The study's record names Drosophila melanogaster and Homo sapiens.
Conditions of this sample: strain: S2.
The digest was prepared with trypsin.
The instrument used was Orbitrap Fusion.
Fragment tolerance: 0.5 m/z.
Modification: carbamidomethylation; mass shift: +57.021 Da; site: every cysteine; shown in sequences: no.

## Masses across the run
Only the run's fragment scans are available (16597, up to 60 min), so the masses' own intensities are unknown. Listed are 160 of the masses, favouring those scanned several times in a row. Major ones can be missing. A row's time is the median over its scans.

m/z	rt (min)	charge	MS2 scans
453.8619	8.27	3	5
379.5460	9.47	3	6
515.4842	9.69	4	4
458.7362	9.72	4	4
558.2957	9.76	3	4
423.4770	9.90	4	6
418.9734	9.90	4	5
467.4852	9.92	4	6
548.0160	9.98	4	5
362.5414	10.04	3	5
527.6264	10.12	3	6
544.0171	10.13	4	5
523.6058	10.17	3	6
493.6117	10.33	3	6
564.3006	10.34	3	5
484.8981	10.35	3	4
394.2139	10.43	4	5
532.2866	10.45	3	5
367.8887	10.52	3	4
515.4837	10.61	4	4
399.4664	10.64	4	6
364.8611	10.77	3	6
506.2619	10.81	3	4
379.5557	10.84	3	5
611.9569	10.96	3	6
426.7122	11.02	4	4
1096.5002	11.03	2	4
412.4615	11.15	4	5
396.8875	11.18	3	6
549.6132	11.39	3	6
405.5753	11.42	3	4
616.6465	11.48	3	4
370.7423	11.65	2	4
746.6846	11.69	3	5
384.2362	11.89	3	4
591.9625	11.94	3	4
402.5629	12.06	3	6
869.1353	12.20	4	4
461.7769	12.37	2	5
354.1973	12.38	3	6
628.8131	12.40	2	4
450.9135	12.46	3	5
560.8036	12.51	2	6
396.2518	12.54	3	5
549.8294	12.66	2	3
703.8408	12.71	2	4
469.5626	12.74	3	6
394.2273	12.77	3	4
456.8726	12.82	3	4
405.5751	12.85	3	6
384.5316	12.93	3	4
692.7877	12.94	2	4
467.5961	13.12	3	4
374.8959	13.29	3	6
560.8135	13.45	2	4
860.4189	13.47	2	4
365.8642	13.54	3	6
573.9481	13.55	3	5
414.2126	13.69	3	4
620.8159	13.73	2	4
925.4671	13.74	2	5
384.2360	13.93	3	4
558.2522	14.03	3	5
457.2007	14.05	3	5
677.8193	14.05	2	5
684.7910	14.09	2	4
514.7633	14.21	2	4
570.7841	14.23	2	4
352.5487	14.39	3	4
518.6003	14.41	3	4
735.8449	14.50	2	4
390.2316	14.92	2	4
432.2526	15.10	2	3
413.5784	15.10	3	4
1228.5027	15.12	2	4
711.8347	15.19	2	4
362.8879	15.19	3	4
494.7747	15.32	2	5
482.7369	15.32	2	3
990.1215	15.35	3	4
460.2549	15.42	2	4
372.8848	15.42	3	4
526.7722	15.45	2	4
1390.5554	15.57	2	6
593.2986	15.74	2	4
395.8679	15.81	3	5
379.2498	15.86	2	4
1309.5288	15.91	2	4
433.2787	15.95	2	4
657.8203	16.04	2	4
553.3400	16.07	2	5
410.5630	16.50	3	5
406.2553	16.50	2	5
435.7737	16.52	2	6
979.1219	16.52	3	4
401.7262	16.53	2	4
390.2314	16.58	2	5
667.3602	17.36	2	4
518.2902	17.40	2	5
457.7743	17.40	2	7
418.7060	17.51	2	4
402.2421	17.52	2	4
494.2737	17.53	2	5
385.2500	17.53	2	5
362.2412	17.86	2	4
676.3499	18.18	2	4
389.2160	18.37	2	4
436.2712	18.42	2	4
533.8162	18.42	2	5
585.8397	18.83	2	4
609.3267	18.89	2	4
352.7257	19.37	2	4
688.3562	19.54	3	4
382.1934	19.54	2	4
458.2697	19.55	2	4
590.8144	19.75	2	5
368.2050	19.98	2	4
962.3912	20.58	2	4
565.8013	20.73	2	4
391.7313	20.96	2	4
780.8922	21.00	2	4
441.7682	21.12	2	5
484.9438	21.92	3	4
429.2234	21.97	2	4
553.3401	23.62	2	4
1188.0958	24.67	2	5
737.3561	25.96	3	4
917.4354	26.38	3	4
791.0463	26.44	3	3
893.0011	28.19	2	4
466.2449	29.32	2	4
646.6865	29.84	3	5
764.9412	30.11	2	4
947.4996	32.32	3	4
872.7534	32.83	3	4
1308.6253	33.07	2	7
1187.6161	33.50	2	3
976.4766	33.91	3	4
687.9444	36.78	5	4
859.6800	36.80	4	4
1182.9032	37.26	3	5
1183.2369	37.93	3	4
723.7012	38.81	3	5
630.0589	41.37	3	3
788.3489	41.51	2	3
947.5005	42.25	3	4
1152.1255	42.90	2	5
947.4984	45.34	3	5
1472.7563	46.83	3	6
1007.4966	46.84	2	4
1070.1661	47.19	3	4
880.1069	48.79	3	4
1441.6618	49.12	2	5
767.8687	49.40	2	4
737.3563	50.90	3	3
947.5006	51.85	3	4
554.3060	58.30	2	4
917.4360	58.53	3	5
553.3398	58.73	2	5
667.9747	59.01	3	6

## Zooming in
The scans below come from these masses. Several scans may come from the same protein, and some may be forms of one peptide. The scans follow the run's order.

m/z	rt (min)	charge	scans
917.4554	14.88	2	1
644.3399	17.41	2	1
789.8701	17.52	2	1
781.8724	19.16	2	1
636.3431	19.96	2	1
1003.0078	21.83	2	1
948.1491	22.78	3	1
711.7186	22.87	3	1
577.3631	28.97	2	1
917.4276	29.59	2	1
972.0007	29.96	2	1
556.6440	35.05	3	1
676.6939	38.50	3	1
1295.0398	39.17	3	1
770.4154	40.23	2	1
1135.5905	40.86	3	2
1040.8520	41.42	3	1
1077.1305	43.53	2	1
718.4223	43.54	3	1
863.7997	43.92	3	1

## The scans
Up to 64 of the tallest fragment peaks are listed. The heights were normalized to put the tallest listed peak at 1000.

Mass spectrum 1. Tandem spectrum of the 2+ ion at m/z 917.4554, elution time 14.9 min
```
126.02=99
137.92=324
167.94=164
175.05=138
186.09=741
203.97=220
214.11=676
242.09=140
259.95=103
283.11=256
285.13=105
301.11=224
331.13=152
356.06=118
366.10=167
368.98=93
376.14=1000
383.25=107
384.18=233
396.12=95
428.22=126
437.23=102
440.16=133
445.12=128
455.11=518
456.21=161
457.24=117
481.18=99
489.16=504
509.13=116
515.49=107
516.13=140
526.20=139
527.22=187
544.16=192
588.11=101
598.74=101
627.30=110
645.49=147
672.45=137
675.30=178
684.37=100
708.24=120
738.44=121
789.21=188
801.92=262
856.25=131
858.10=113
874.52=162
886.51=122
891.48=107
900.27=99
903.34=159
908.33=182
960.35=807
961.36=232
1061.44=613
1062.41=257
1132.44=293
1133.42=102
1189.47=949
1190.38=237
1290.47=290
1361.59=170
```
Peptide call: NVSTAATGATGNNSVISNR (99%)
Annotated peaks: 175.05 y1, 186.09 a2, 214.11 b2, 283.11 b3-H2O, 301.11 b3, 376.14 y3, 445.12 a5, 455.11 b5-H2O, 456.21 b5-H2O M+1, 489.16 y4, 516.13 a6, 526.20 b6-H2O, 527.22 b6-NH3, 544.16 b6, 588.11 y5, 627.30 b7-H2O, 675.30 y6, 789.21 y7, 856.25 b10-H2O, 903.34 y8, 908.33 precursor-H2O(2+), 960.35 y9, 961.36 y9 M+1, 1061.44 y10, 1062.41 y10 M+1, 1132.44 y11, 1133.42 y11 M+1, 1189.47 y12, 1190.38 y12 M+1, 1290.47 y13, 1361.59 y14

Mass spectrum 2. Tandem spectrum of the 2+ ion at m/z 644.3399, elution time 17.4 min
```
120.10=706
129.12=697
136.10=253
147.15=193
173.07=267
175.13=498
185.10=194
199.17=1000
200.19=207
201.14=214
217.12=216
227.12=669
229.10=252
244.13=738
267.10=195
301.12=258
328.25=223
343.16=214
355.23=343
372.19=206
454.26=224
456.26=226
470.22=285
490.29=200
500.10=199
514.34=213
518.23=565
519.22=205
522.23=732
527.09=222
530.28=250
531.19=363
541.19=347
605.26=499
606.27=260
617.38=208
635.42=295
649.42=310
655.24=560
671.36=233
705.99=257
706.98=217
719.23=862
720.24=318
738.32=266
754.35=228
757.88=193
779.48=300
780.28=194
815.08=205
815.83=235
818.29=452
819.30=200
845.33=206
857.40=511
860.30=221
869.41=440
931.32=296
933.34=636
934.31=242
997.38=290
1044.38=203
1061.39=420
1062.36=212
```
Peptide call: LLQDVNSPVM(+15.99)R (99%)
Annotated peaks: 175.13 y1, 199.17 a2, 227.12 b2, 355.23 b3, 470.22 b4, 518.23 y4, 519.22 y4 M+1, 531.19 y9(2+), 605.26 y5, 606.27 y5 M+1, 635.42 precursor-H2O(2+), 719.23 y6, 720.24 y6 M+1, 818.29 y7, 819.30 y7 M+1, 933.34 y8, 934.31 y8 M+1, 1044.38 y9-NH3, 1061.39 y9, 1062.36 y9 M+1

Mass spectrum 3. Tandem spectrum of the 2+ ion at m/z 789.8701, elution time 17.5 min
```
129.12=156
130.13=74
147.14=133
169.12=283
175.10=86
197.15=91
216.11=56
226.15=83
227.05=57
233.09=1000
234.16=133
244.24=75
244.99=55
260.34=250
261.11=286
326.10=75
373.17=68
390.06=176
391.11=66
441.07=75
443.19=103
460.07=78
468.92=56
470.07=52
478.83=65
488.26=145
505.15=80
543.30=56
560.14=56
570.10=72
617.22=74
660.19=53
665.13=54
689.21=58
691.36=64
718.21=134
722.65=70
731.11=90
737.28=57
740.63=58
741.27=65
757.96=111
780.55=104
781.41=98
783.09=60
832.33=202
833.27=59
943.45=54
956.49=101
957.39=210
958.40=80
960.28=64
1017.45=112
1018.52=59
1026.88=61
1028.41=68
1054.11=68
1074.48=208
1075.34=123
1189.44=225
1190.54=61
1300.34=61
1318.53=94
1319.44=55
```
Peptide call: M(+15.99)IEDGGQTNEDILK (99%)
Annotated peaks: 129.12 y1-H2O, 147.14 y1, 233.09 a2, 261.11 b2, 373.17 y3, 390.06 b3, 391.11 b3 M+1, 488.26 y4, 505.15 b4, 617.22 y5, 832.33 y7, 833.27 y7 M+1, 943.45 y8-NH3, 960.28 y8, 1017.45 y9, 1018.52 y9 M+1, 1074.48 y10, 1075.34 y10 M+1, 1189.44 y11, 1190.54 y11 M+1, 1318.53 y12, 1319.44 b12

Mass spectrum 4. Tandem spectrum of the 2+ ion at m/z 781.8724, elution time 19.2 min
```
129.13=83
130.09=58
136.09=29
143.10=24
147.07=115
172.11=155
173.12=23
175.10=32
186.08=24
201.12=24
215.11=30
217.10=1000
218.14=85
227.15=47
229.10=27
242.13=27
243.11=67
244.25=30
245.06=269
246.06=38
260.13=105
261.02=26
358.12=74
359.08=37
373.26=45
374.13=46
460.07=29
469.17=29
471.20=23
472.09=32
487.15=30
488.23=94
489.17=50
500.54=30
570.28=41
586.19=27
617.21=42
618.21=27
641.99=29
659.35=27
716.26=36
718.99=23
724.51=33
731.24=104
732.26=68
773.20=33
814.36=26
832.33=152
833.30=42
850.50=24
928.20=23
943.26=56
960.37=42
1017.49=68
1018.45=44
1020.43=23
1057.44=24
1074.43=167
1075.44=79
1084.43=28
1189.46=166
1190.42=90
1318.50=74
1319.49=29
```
Against scan 3, the neutral mass is about 16.00 Da lighter. The peaks in common include scan 3's y3, y4, y5, y8, y9, y10, y11 and y12. Moved by the same mass: that scan's b2 to 245.06, b3 to 374.13, b4 to 489.17.
Peptide call: MIEDGGQTNEDILK (99%)
Annotated peaks: 129.13 y1-H2O, 147.07 y1, 217.10 a2, 227.15 b2-H2O, 242.13 y2-H2O, 243.11 y2-NH3, 245.06 b2, 260.13 y2, 373.26 y3, 374.13 b3, 488.23 y4, 489.17 b4, 617.21 y5, 716.26 y13(2+), 731.24 b7 or y6, 832.33 y7 or b8, 960.37 y8, 1017.49 y9, 1018.45 y9 M+1, 1074.43 y10, 1189.46 y11, 1190.42 b11, 1318.50 y12, 1319.49 y12 M+1

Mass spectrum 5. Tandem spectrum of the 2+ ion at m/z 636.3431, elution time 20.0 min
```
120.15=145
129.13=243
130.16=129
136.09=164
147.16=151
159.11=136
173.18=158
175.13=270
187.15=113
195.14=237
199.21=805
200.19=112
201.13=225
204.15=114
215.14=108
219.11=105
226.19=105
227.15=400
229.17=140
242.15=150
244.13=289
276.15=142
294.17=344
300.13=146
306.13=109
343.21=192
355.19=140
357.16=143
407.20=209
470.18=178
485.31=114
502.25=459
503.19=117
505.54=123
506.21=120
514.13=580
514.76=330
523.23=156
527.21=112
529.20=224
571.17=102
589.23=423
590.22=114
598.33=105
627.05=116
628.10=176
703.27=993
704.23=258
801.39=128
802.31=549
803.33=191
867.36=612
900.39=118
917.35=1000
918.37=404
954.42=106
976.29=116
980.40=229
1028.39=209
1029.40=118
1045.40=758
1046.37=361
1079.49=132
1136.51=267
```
Compared with scan 2, this peptide measures about 15.99 Da lighter. The peaks in common include that scan's b2, b3, b4 and y1. Shifted by that mass: that scan's y4 to 502.25, y5 to 589.23, y6 to 703.27, y7 to 802.31, y8 to 917.35.
Peptide call: LLQDVNSPVMR (99%)
Annotated peaks: 175.13 y1, 199.21 a2, 227.15 b2, 306.13 y2, 355.19 b3, 470.18 b4, 502.25 y4, 503.19 y4 M+1, 523.23 y9(2+), 589.23 y5, 590.22 y5 M+1, 703.27 y6, 704.23 y6 M+1, 802.31 y7, 803.33 y7 M+1, 867.36 b8, 900.39 y8-NH3, 917.35 y8, 918.37 y8 M+1, 1028.39 y9-NH3, 1029.40 y9-NH3 M+1, 1045.40 y9, 1046.37 y9 M+1, 1079.49 b10-H2O

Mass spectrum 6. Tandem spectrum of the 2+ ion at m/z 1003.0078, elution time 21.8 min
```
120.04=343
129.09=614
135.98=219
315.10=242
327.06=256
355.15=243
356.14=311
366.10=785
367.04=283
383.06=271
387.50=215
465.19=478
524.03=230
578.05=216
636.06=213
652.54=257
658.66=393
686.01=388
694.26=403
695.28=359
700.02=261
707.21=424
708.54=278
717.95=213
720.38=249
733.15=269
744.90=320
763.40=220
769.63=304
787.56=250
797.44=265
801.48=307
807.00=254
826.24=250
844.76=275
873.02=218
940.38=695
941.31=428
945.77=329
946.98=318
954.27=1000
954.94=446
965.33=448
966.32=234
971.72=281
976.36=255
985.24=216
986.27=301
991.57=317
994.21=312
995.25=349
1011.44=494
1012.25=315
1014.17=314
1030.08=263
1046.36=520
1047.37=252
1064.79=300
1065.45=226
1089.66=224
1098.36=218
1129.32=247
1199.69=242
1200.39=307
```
Peptide call: DLHVEISTVAPPAEAYHR (90%)
Annotated peaks: 135.98 Y immonium, 366.10 b3, 367.04 b3 M+1, 465.19 b4, 707.21 b6, 826.24 y7-NH3, 940.38 y8, 941.31 y8 M+1, 945.77 y17(2+), 976.36 b9-H2O, 994.21 precursor-H2O(2+), 1011.44 y9, 1012.25 y9 M+1, 1065.45 b10

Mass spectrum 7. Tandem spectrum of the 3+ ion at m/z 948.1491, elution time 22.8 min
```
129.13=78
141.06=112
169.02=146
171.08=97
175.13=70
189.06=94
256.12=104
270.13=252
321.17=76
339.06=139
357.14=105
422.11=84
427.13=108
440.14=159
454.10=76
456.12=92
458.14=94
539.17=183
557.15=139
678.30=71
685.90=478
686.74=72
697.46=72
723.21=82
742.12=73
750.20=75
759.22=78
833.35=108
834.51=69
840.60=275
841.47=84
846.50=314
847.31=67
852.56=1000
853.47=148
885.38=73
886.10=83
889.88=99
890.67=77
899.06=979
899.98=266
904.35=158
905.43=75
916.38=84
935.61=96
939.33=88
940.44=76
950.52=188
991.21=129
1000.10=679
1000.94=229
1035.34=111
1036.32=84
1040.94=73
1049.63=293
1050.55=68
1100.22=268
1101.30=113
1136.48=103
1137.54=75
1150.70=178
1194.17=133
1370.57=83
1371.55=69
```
Peptide call: STVPASTTVTTPSIEPHTMATTASNLAR (99%)
Annotated peaks: 171.08 b2-H2O, 175.13 y1, 189.06 b2, 270.13 b3-H2O, 357.14 a4, 456.12 b5, 685.90 y13(2+), 750.20 y14(2+), 833.35 y8, 834.51 y8 M+1, 846.50 y25-H2O(3+), 852.56 y25(3+), 899.06 y17(2+), 904.35 y9 or b18(2+), 991.21 y19-H2O(2+), 1000.10 y19(2+), 1035.34 y10, 1036.32 y10 M+1, 1049.63 y20(2+), 1100.22 y21(2+), 1136.48 y11, 1137.54 y11 M+1, 1150.70 y22(2+), 1194.17 y23(2+), 1370.57 y13, 1371.55 y13 M+1

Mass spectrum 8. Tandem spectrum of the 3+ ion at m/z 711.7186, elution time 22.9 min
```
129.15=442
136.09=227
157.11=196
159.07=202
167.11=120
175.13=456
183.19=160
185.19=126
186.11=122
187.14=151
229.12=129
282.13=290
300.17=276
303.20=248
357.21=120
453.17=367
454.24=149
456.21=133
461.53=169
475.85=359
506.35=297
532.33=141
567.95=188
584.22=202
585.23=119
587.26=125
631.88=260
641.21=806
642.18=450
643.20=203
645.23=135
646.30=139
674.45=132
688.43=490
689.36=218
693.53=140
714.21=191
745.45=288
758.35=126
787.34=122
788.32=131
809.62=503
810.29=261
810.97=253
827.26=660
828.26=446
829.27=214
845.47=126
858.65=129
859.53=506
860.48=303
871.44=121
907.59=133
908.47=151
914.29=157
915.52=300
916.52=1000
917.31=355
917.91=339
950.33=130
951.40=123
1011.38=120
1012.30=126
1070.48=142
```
Peptide call: IAVEREDHIAQLINLDQR (99%)
Annotated peaks: 157.11 a2 or y1-H2O, 167.11 b2-H2O, 175.13 y1, 185.19 b2, 303.20 y2, 475.85 b8(2+), 532.33 b9(2+), 567.95 b10(2+), 631.88 b11(2+), 645.23 y5, 688.43 b12(2+), 758.35 y6, 858.65 b15(2+), 871.44 y7, 950.33 b8, 1070.48 y9

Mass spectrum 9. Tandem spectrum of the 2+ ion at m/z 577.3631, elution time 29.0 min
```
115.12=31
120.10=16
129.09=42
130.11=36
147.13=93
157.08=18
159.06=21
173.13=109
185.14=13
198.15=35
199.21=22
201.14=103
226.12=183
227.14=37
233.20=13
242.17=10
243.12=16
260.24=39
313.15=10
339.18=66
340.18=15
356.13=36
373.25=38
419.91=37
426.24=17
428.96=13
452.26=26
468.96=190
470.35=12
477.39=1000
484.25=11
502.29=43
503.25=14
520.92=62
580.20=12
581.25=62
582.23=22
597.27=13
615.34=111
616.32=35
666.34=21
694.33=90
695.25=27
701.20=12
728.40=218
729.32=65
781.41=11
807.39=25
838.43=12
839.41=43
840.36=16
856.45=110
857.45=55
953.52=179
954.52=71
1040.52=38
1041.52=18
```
Peptide call: ISPQILELIK (99%)
Annotated peaks: 129.09 y1-H2O, 147.13 y1, 173.13 a2, 201.14 b2, 260.24 y2, 373.25 y3, 477.39 y8(2+), 502.29 y4, 503.25 y4 M+1, 520.92 y9(2+), 615.34 y5, 616.32 y5 M+1, 728.40 y6, 729.32 y6 M+1, 781.41 b7, 839.41 y7-NH3, 840.36 y7-NH3 M+1, 856.45 y7, 857.45 y7 M+1, 953.52 y8, 954.52 y8 M+1, 1040.52 y9, 1041.52 y9 M+1

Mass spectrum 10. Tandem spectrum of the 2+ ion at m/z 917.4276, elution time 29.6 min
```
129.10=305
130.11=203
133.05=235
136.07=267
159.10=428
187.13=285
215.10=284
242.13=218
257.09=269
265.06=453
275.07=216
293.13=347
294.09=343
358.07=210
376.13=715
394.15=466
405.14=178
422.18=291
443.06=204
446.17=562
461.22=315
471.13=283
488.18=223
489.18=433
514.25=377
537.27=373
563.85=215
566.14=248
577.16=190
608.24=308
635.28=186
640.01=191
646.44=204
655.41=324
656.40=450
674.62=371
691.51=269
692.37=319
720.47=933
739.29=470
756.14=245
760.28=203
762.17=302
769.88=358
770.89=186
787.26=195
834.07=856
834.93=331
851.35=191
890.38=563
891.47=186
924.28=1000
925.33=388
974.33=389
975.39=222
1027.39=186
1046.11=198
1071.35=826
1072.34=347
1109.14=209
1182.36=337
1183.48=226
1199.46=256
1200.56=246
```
Peptide call: EYTLQQFGQMADQFK (99%)
Annotated peaks: 129.10 y1-H2O, 136.07 Y immonium, 265.06 a2, 275.07 b2-H2O, 293.13 b2, 376.13 b3-H2O, 394.15 b3, 405.14 y3-NH3, 422.18 y3, 489.18 b4-H2O, 537.27 y4, 608.24 y5, 635.28 b5, 739.29 y6, 924.28 y8, 925.33 y8 M+1, 1071.35 y9, 1072.34 y9 M+1, 1199.46 y10

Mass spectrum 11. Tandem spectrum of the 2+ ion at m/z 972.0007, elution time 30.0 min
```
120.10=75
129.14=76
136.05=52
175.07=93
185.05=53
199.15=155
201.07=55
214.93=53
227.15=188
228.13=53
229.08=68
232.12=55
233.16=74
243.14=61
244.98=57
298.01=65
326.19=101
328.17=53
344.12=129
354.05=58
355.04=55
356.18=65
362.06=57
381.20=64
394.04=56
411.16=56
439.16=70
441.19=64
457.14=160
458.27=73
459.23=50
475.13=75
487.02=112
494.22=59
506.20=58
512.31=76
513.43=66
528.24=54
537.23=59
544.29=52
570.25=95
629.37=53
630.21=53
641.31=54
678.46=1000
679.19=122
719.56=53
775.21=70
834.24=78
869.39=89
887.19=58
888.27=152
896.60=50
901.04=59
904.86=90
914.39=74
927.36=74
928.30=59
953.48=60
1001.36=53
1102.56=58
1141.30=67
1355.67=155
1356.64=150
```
Peptide call: ILETMPPTLLQAEAMER (99%)
Annotated peaks: 175.07 y1, 199.15 a2, 227.15 b2, 328.17 a3, 356.18 b3, 439.16 b4-H2O, 457.14 b4, 506.20 y4, 570.25 b5-H2O, 678.46 y12(2+), 834.24 y7, 1355.67 y12, 1356.64 y12 M+1

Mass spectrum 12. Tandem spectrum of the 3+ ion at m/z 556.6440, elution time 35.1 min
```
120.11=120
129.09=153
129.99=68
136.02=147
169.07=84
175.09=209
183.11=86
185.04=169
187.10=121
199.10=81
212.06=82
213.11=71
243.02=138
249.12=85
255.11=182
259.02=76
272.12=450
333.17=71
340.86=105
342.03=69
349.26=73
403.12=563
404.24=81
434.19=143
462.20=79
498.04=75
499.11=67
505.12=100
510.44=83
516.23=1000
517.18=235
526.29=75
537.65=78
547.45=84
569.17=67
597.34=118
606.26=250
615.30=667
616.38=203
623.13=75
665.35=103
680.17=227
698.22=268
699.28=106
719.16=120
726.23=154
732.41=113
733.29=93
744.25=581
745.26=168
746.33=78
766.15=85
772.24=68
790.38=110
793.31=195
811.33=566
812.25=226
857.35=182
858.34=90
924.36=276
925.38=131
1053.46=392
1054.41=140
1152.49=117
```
Peptide call: KGTFYTLLEVLMPR (99%)
Annotated peaks: 120.11 F immonium, 136.02 Y immonium, 169.07 b2-NH3, 175.09 y1, 272.12 y2, 403.12 y3, 404.24 y3 M+1, 434.19 b4, 516.23 y4, 517.18 y4 M+1, 569.17 a5, 597.34 b5 or y5-H2O, 615.30 y5, 616.38 y5 M+1, 680.17 b6-H2O, 698.22 b6, 699.28 b6 M+1, 744.25 y6, 745.26 y6 M+1, 793.31 b7-H2O, 811.33 b7, 812.25 b7 M+1, 857.35 y7, 858.34 y7 M+1, 924.36 b8, 925.38 b8 M+1, 1053.46 b9, 1054.41 b9 M+1, 1152.49 b10

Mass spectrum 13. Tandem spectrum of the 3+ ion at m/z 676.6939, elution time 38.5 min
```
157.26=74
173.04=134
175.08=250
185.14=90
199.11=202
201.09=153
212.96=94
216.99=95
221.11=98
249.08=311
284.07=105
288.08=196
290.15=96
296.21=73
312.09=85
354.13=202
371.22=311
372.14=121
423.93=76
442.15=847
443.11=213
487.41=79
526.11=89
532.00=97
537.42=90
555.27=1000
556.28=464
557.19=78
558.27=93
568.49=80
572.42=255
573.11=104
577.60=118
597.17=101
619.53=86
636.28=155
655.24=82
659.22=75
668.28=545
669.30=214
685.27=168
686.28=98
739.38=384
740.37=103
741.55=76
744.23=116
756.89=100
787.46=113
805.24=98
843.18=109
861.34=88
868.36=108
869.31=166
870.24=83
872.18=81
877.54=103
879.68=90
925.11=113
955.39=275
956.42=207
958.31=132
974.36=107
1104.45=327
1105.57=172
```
Peptide call: ISIEELCEVSEALIAPVR (99%)
Annotated peaks: 173.04 a2, 175.08 y1, 201.09 b2, 296.21 b3-H2O, 354.13 y3-NH3, 371.22 y3, 442.15 y4, 537.42 b9(2+), 555.27 y5, 556.28 y5 M+1, 636.28 b11-H2O(2+), 668.28 y6, 669.30 y6 M+1, 685.27 b6, 686.28 b6 M+1, 739.38 y7, 740.37 y7 M+1, 868.36 y8, 955.39 y9, 956.42 y9 M+1, 958.31 y17(2+), 974.36 b8

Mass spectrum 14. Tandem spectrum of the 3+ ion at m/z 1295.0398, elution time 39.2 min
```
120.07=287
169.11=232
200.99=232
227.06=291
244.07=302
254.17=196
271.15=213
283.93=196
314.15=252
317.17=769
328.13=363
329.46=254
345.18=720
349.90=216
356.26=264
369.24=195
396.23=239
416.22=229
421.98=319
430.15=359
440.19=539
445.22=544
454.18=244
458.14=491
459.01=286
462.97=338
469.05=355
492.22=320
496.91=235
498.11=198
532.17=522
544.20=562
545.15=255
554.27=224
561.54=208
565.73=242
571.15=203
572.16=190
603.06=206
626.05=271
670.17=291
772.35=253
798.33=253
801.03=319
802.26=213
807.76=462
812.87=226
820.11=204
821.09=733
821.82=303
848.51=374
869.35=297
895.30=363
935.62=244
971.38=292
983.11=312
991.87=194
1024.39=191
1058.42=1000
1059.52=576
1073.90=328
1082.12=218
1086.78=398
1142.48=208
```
Peptide call: STGVIIGGSTSSRPLVTVPATYVPEELISQAEVVLQGK (90%)
Annotated peaks: 314.15 y3-H2O, 345.18 b4, 440.19 b5-H2O, 445.22 y4, 458.14 b5, 544.20 y5, 545.15 y5 M+1, 571.15 b6, 772.35 y7 or b9, 971.38 y9, 991.87 b21(2+), 1058.42 y10, 1059.52 y10 M+1

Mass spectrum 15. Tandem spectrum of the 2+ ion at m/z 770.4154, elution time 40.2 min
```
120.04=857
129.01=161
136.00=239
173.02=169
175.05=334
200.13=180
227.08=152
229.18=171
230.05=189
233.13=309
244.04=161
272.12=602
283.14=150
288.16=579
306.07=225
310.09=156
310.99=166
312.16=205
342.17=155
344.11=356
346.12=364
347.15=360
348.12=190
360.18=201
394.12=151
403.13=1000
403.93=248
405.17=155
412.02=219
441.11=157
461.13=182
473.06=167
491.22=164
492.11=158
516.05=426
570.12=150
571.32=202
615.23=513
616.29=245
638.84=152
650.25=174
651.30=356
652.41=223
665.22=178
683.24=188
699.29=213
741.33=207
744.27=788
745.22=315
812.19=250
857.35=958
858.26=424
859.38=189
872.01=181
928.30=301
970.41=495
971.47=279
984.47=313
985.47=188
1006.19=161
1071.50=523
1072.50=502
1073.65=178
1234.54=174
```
Relative to scan 12, the neutral mass is about 128.09 Da lighter. Recurring here: scan 12's y1, y2, y3, y4, y5, y6 and y7. Shifted by that mass: scan 12's b4 to 306.07 (b3 here), b6 to 570.12 (b5 here), b7 to 683.24 (b6 here).
Peptide call: GTFYTLLEVLMPR (99%)
Annotated peaks: 120.04 F immonium, 136.00 Y immonium, 175.05 y1, 272.12 y2, 306.07 b3, 403.13 y3, 403.93 y3 M+1, 441.11 a4, 516.05 y4, 570.12 b5, 615.23 y5, 616.29 y5 M+1, 665.22 b6-H2O, 683.24 b6, 744.27 y6, 745.22 y6 M+1, 857.35 y7, 858.26 y7 M+1, 970.41 y8, 971.47 y8 M+1, 1071.50 y9, 1234.54 y10

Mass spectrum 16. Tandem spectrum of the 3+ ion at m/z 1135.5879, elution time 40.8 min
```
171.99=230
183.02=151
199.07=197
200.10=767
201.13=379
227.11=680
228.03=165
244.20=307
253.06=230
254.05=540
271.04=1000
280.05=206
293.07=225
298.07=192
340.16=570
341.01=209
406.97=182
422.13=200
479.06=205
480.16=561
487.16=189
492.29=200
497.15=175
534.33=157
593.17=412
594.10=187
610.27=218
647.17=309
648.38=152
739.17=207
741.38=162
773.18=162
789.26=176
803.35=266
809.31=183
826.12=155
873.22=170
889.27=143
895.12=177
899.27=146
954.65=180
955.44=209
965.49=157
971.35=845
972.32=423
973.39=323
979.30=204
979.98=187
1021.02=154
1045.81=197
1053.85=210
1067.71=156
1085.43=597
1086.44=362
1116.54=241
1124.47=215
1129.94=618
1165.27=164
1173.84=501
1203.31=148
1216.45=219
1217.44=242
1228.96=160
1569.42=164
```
Peptide call: QAAPELFSSQPDLLHQLVTIMNPNILMNNR (90%)
Annotated peaks: 171.99 a2, 183.02 b2-NH3, 200.10 b2, 253.06 b3-H2O, 254.05 b3-NH3, 271.04 b3, 479.06 b5-H2O, 480.16 b5-NH3, 497.15 b5, 534.33 y4, 593.17 b6-NH3, 594.10 b6-NH3 M+1, 610.27 b6, 647.17 y5, 739.17 b7-H2O, 954.65 y16(2+), 971.35 y8, 972.32 y8 M+1, 1045.81 y27(3+), 1067.71 y18(2+), 1085.43 y9, 1086.44 y9 M+1, 1173.84 y20(2+), 1216.45 y10, 1217.44 b22(2+)

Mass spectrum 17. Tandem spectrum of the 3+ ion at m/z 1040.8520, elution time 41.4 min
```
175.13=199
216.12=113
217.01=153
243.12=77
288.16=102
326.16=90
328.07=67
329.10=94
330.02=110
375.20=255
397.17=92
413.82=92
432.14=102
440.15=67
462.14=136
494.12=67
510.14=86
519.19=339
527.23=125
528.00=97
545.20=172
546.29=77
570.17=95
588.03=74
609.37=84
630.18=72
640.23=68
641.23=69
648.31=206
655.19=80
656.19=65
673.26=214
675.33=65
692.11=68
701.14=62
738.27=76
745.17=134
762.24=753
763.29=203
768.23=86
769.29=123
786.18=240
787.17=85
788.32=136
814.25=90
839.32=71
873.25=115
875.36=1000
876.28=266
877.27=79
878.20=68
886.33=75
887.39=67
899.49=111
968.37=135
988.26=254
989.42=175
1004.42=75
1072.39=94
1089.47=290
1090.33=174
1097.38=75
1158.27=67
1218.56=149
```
Peptide call: SESQLQLSLESLEESELETLINEGSSLR (99%)
Annotated peaks: 175.13 y1, 217.01 b2, 288.16 y2, 375.20 y3, 432.14 b4, 462.14 y4, 519.19 y5, 527.23 b5-H2O, 545.20 b5, 546.29 b5 M+1, 630.18 y6-H2O, 648.31 y6, 655.19 b6-H2O, 673.26 b6, 762.24 y7, 763.29 y7 M+1, 768.23 b7-H2O, 769.29 b7-NH3, 786.18 b7, 787.17 b7 M+1, 839.32 y15(2+), 873.25 b8, 875.36 y8, 876.28 y8 M+1, 886.33 b16-H2O(2+), 968.37 b9-H2O, 1089.47 y10, 1090.33 y10 M+1, 1097.38 b10-H2O, 1218.56 y11

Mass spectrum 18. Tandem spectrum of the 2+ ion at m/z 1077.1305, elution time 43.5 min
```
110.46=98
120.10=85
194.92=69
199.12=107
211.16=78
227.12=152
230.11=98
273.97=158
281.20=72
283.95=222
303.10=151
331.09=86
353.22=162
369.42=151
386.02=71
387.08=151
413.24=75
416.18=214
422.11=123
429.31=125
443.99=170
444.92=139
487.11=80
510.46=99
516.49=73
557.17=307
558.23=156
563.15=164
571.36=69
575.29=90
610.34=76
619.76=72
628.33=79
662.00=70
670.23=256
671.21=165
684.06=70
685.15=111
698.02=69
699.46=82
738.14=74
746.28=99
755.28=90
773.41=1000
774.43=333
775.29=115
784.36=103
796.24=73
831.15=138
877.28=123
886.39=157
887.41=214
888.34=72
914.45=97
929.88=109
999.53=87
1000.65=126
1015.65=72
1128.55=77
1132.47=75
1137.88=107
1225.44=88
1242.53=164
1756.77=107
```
Peptide call: LIGLCLLQNELLPLFLQR (99%)
Annotated peaks: 120.10 F immonium, 199.12 a2, 227.12 b2, 283.95 b3, 303.10 y2, 416.18 y3, 557.17 b5, 563.15 y4, 670.23 b6, 755.28 y6-H2O or a7, 773.41 y6, 774.43 y6 M+1, 886.39 y7, 999.53 y8, 1128.55 y9, 1242.53 y10, 1756.77 y14

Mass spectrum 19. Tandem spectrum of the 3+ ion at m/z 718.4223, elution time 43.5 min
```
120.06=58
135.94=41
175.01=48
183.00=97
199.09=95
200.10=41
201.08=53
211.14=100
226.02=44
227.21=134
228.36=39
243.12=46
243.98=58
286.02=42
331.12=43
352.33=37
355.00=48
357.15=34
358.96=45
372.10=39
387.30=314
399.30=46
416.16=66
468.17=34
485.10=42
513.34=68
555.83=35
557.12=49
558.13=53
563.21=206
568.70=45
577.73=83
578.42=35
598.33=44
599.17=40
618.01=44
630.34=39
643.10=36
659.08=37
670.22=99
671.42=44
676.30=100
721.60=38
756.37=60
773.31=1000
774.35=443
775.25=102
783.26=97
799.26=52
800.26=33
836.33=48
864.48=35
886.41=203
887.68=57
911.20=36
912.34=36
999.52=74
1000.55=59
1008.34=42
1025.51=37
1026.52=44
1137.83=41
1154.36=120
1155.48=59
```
Same neutral mass as scan 18, at another charge and at about the same time. Shared peaks include scan 18's b2, b5, b6, y3, y4, y6, y7 and y8.
Peptide call: LIGLCLLQNELLPLFLQR (99%)
Annotated peaks: 120.06 F immonium, 175.01 y1, 199.09 a2, 227.21 b2, 286.02 y2-NH3, 387.30 y6(2+), 416.16 y3, 513.34 b9(2+), 557.12 b5, 563.21 y4, 568.70 b10-H2O(2+), 577.73 b10(2+), 670.22 b6, 676.30 y5, 756.37 y6-NH3, 773.31 y6, 774.35 y6 M+1, 783.26 b7, 886.41 y7, 999.52 y8, 1000.55 y8 M+1, 1025.51 b9, 1154.36 b10, 1155.48 b10 M+1

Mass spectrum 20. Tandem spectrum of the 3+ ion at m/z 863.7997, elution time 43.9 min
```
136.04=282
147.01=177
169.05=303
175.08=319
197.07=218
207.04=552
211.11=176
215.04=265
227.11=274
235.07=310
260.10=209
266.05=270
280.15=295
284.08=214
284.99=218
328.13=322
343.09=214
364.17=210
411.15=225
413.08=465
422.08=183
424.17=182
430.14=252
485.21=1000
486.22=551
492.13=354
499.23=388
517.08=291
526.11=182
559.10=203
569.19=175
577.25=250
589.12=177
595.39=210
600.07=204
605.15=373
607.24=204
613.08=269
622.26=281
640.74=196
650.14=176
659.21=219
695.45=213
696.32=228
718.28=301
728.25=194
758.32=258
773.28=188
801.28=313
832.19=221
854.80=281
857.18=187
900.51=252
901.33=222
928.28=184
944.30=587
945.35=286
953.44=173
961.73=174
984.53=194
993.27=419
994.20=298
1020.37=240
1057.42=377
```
Peptide call: AYEAGIILLNTILM(+15.99)LSEQDPQLK (99%)
Annotated peaks: 136.04 Y immonium, 147.01 y1, 207.04 a2, 235.07 b2, 260.10 y2, 364.17 b3, 485.21 y4, 492.13 b5, 605.15 b6, 659.21 y11(2+), 718.28 b7, 728.25 y6, 857.18 y7, 944.30 y8, 945.35 y8 M+1, 993.27 y17(2+), 1057.42 y9

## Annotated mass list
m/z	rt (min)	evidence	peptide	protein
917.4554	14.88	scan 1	NVSTAATGATGNNSVISNR	hyd
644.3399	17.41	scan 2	LLQDVNSPVM(+15.99)R	Ced-12
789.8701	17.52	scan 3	M(+15.99)IEDGGQTNEDILK	Ced-12
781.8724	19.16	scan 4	MIEDGGQTNEDILK	Ced-12
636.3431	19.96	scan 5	LLQDVNSPVMR	Ced-12
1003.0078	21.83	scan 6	DLHVEISTVAPPAEAYHR	qkr58E-1
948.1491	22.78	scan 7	STVPASTTVTTPSIEPHTMATTASNLAR	hyd
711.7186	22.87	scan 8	IAVEREDHIAQLINLDQR	Ced-12
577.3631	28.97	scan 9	ISPQILELIK	Ced-12
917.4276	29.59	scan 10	EYTLQQFGQMADQFK	Kdm5
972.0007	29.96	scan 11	ILETMPPTLLQAEAMER	Kdm5
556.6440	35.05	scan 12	KGTFYTLLEVLMPR	Kdm5
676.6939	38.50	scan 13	ISIEELCEVSEALIAPVR	hyd
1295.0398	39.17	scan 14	STGVIIGGSTSSRPLVTVPATYVPEELISQAEVVLQGK	hyd
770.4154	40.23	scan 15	GTFYTLLEVLMPR	Kdm5
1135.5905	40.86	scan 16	QAAPELFSSQPDLLHQLVTIMNPNILMNNR	Kdm5
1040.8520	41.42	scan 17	SESQLQLSLESLEESELETLINEGSSLR	Kdm5
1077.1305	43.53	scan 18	LIGLCLLQNELLPLFLQR	hyd
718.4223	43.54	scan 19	LIGLCLLQNELLPLFLQR	hyd
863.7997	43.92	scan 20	AYEAGIILLNTILM(+15.99)LSEQDPQLK	hyd

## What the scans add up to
- Scans 1, 7, 13, 14, 18, 19 and 20: 6 peptides of E3 ubiquitin-protein ligase hyd (hyd, P51592). These scans cover residues 133-170, 1172-1194, 1341-1359, 1528-1545, 1781-1808 and 2621-2638 of its 2885 residues.
- Scans 2, 3, 4, 5, 8 and 9: 4 peptides of Ced-12 (Ced-12, Q9VKB2). These scans cover residues 16-33, 139-152, 227-237 and 540-549 of its 724 residues.
- Scans 10, 11, 12, 15, 16 and 17: 6 peptides of Lysine-specific demethylase 5 (Kdm5, Q9VMJ7). These scans cover residues 515-529, 674-703, 1014-1041, 1223-1236 and 1528-1544 of its 1838 residues.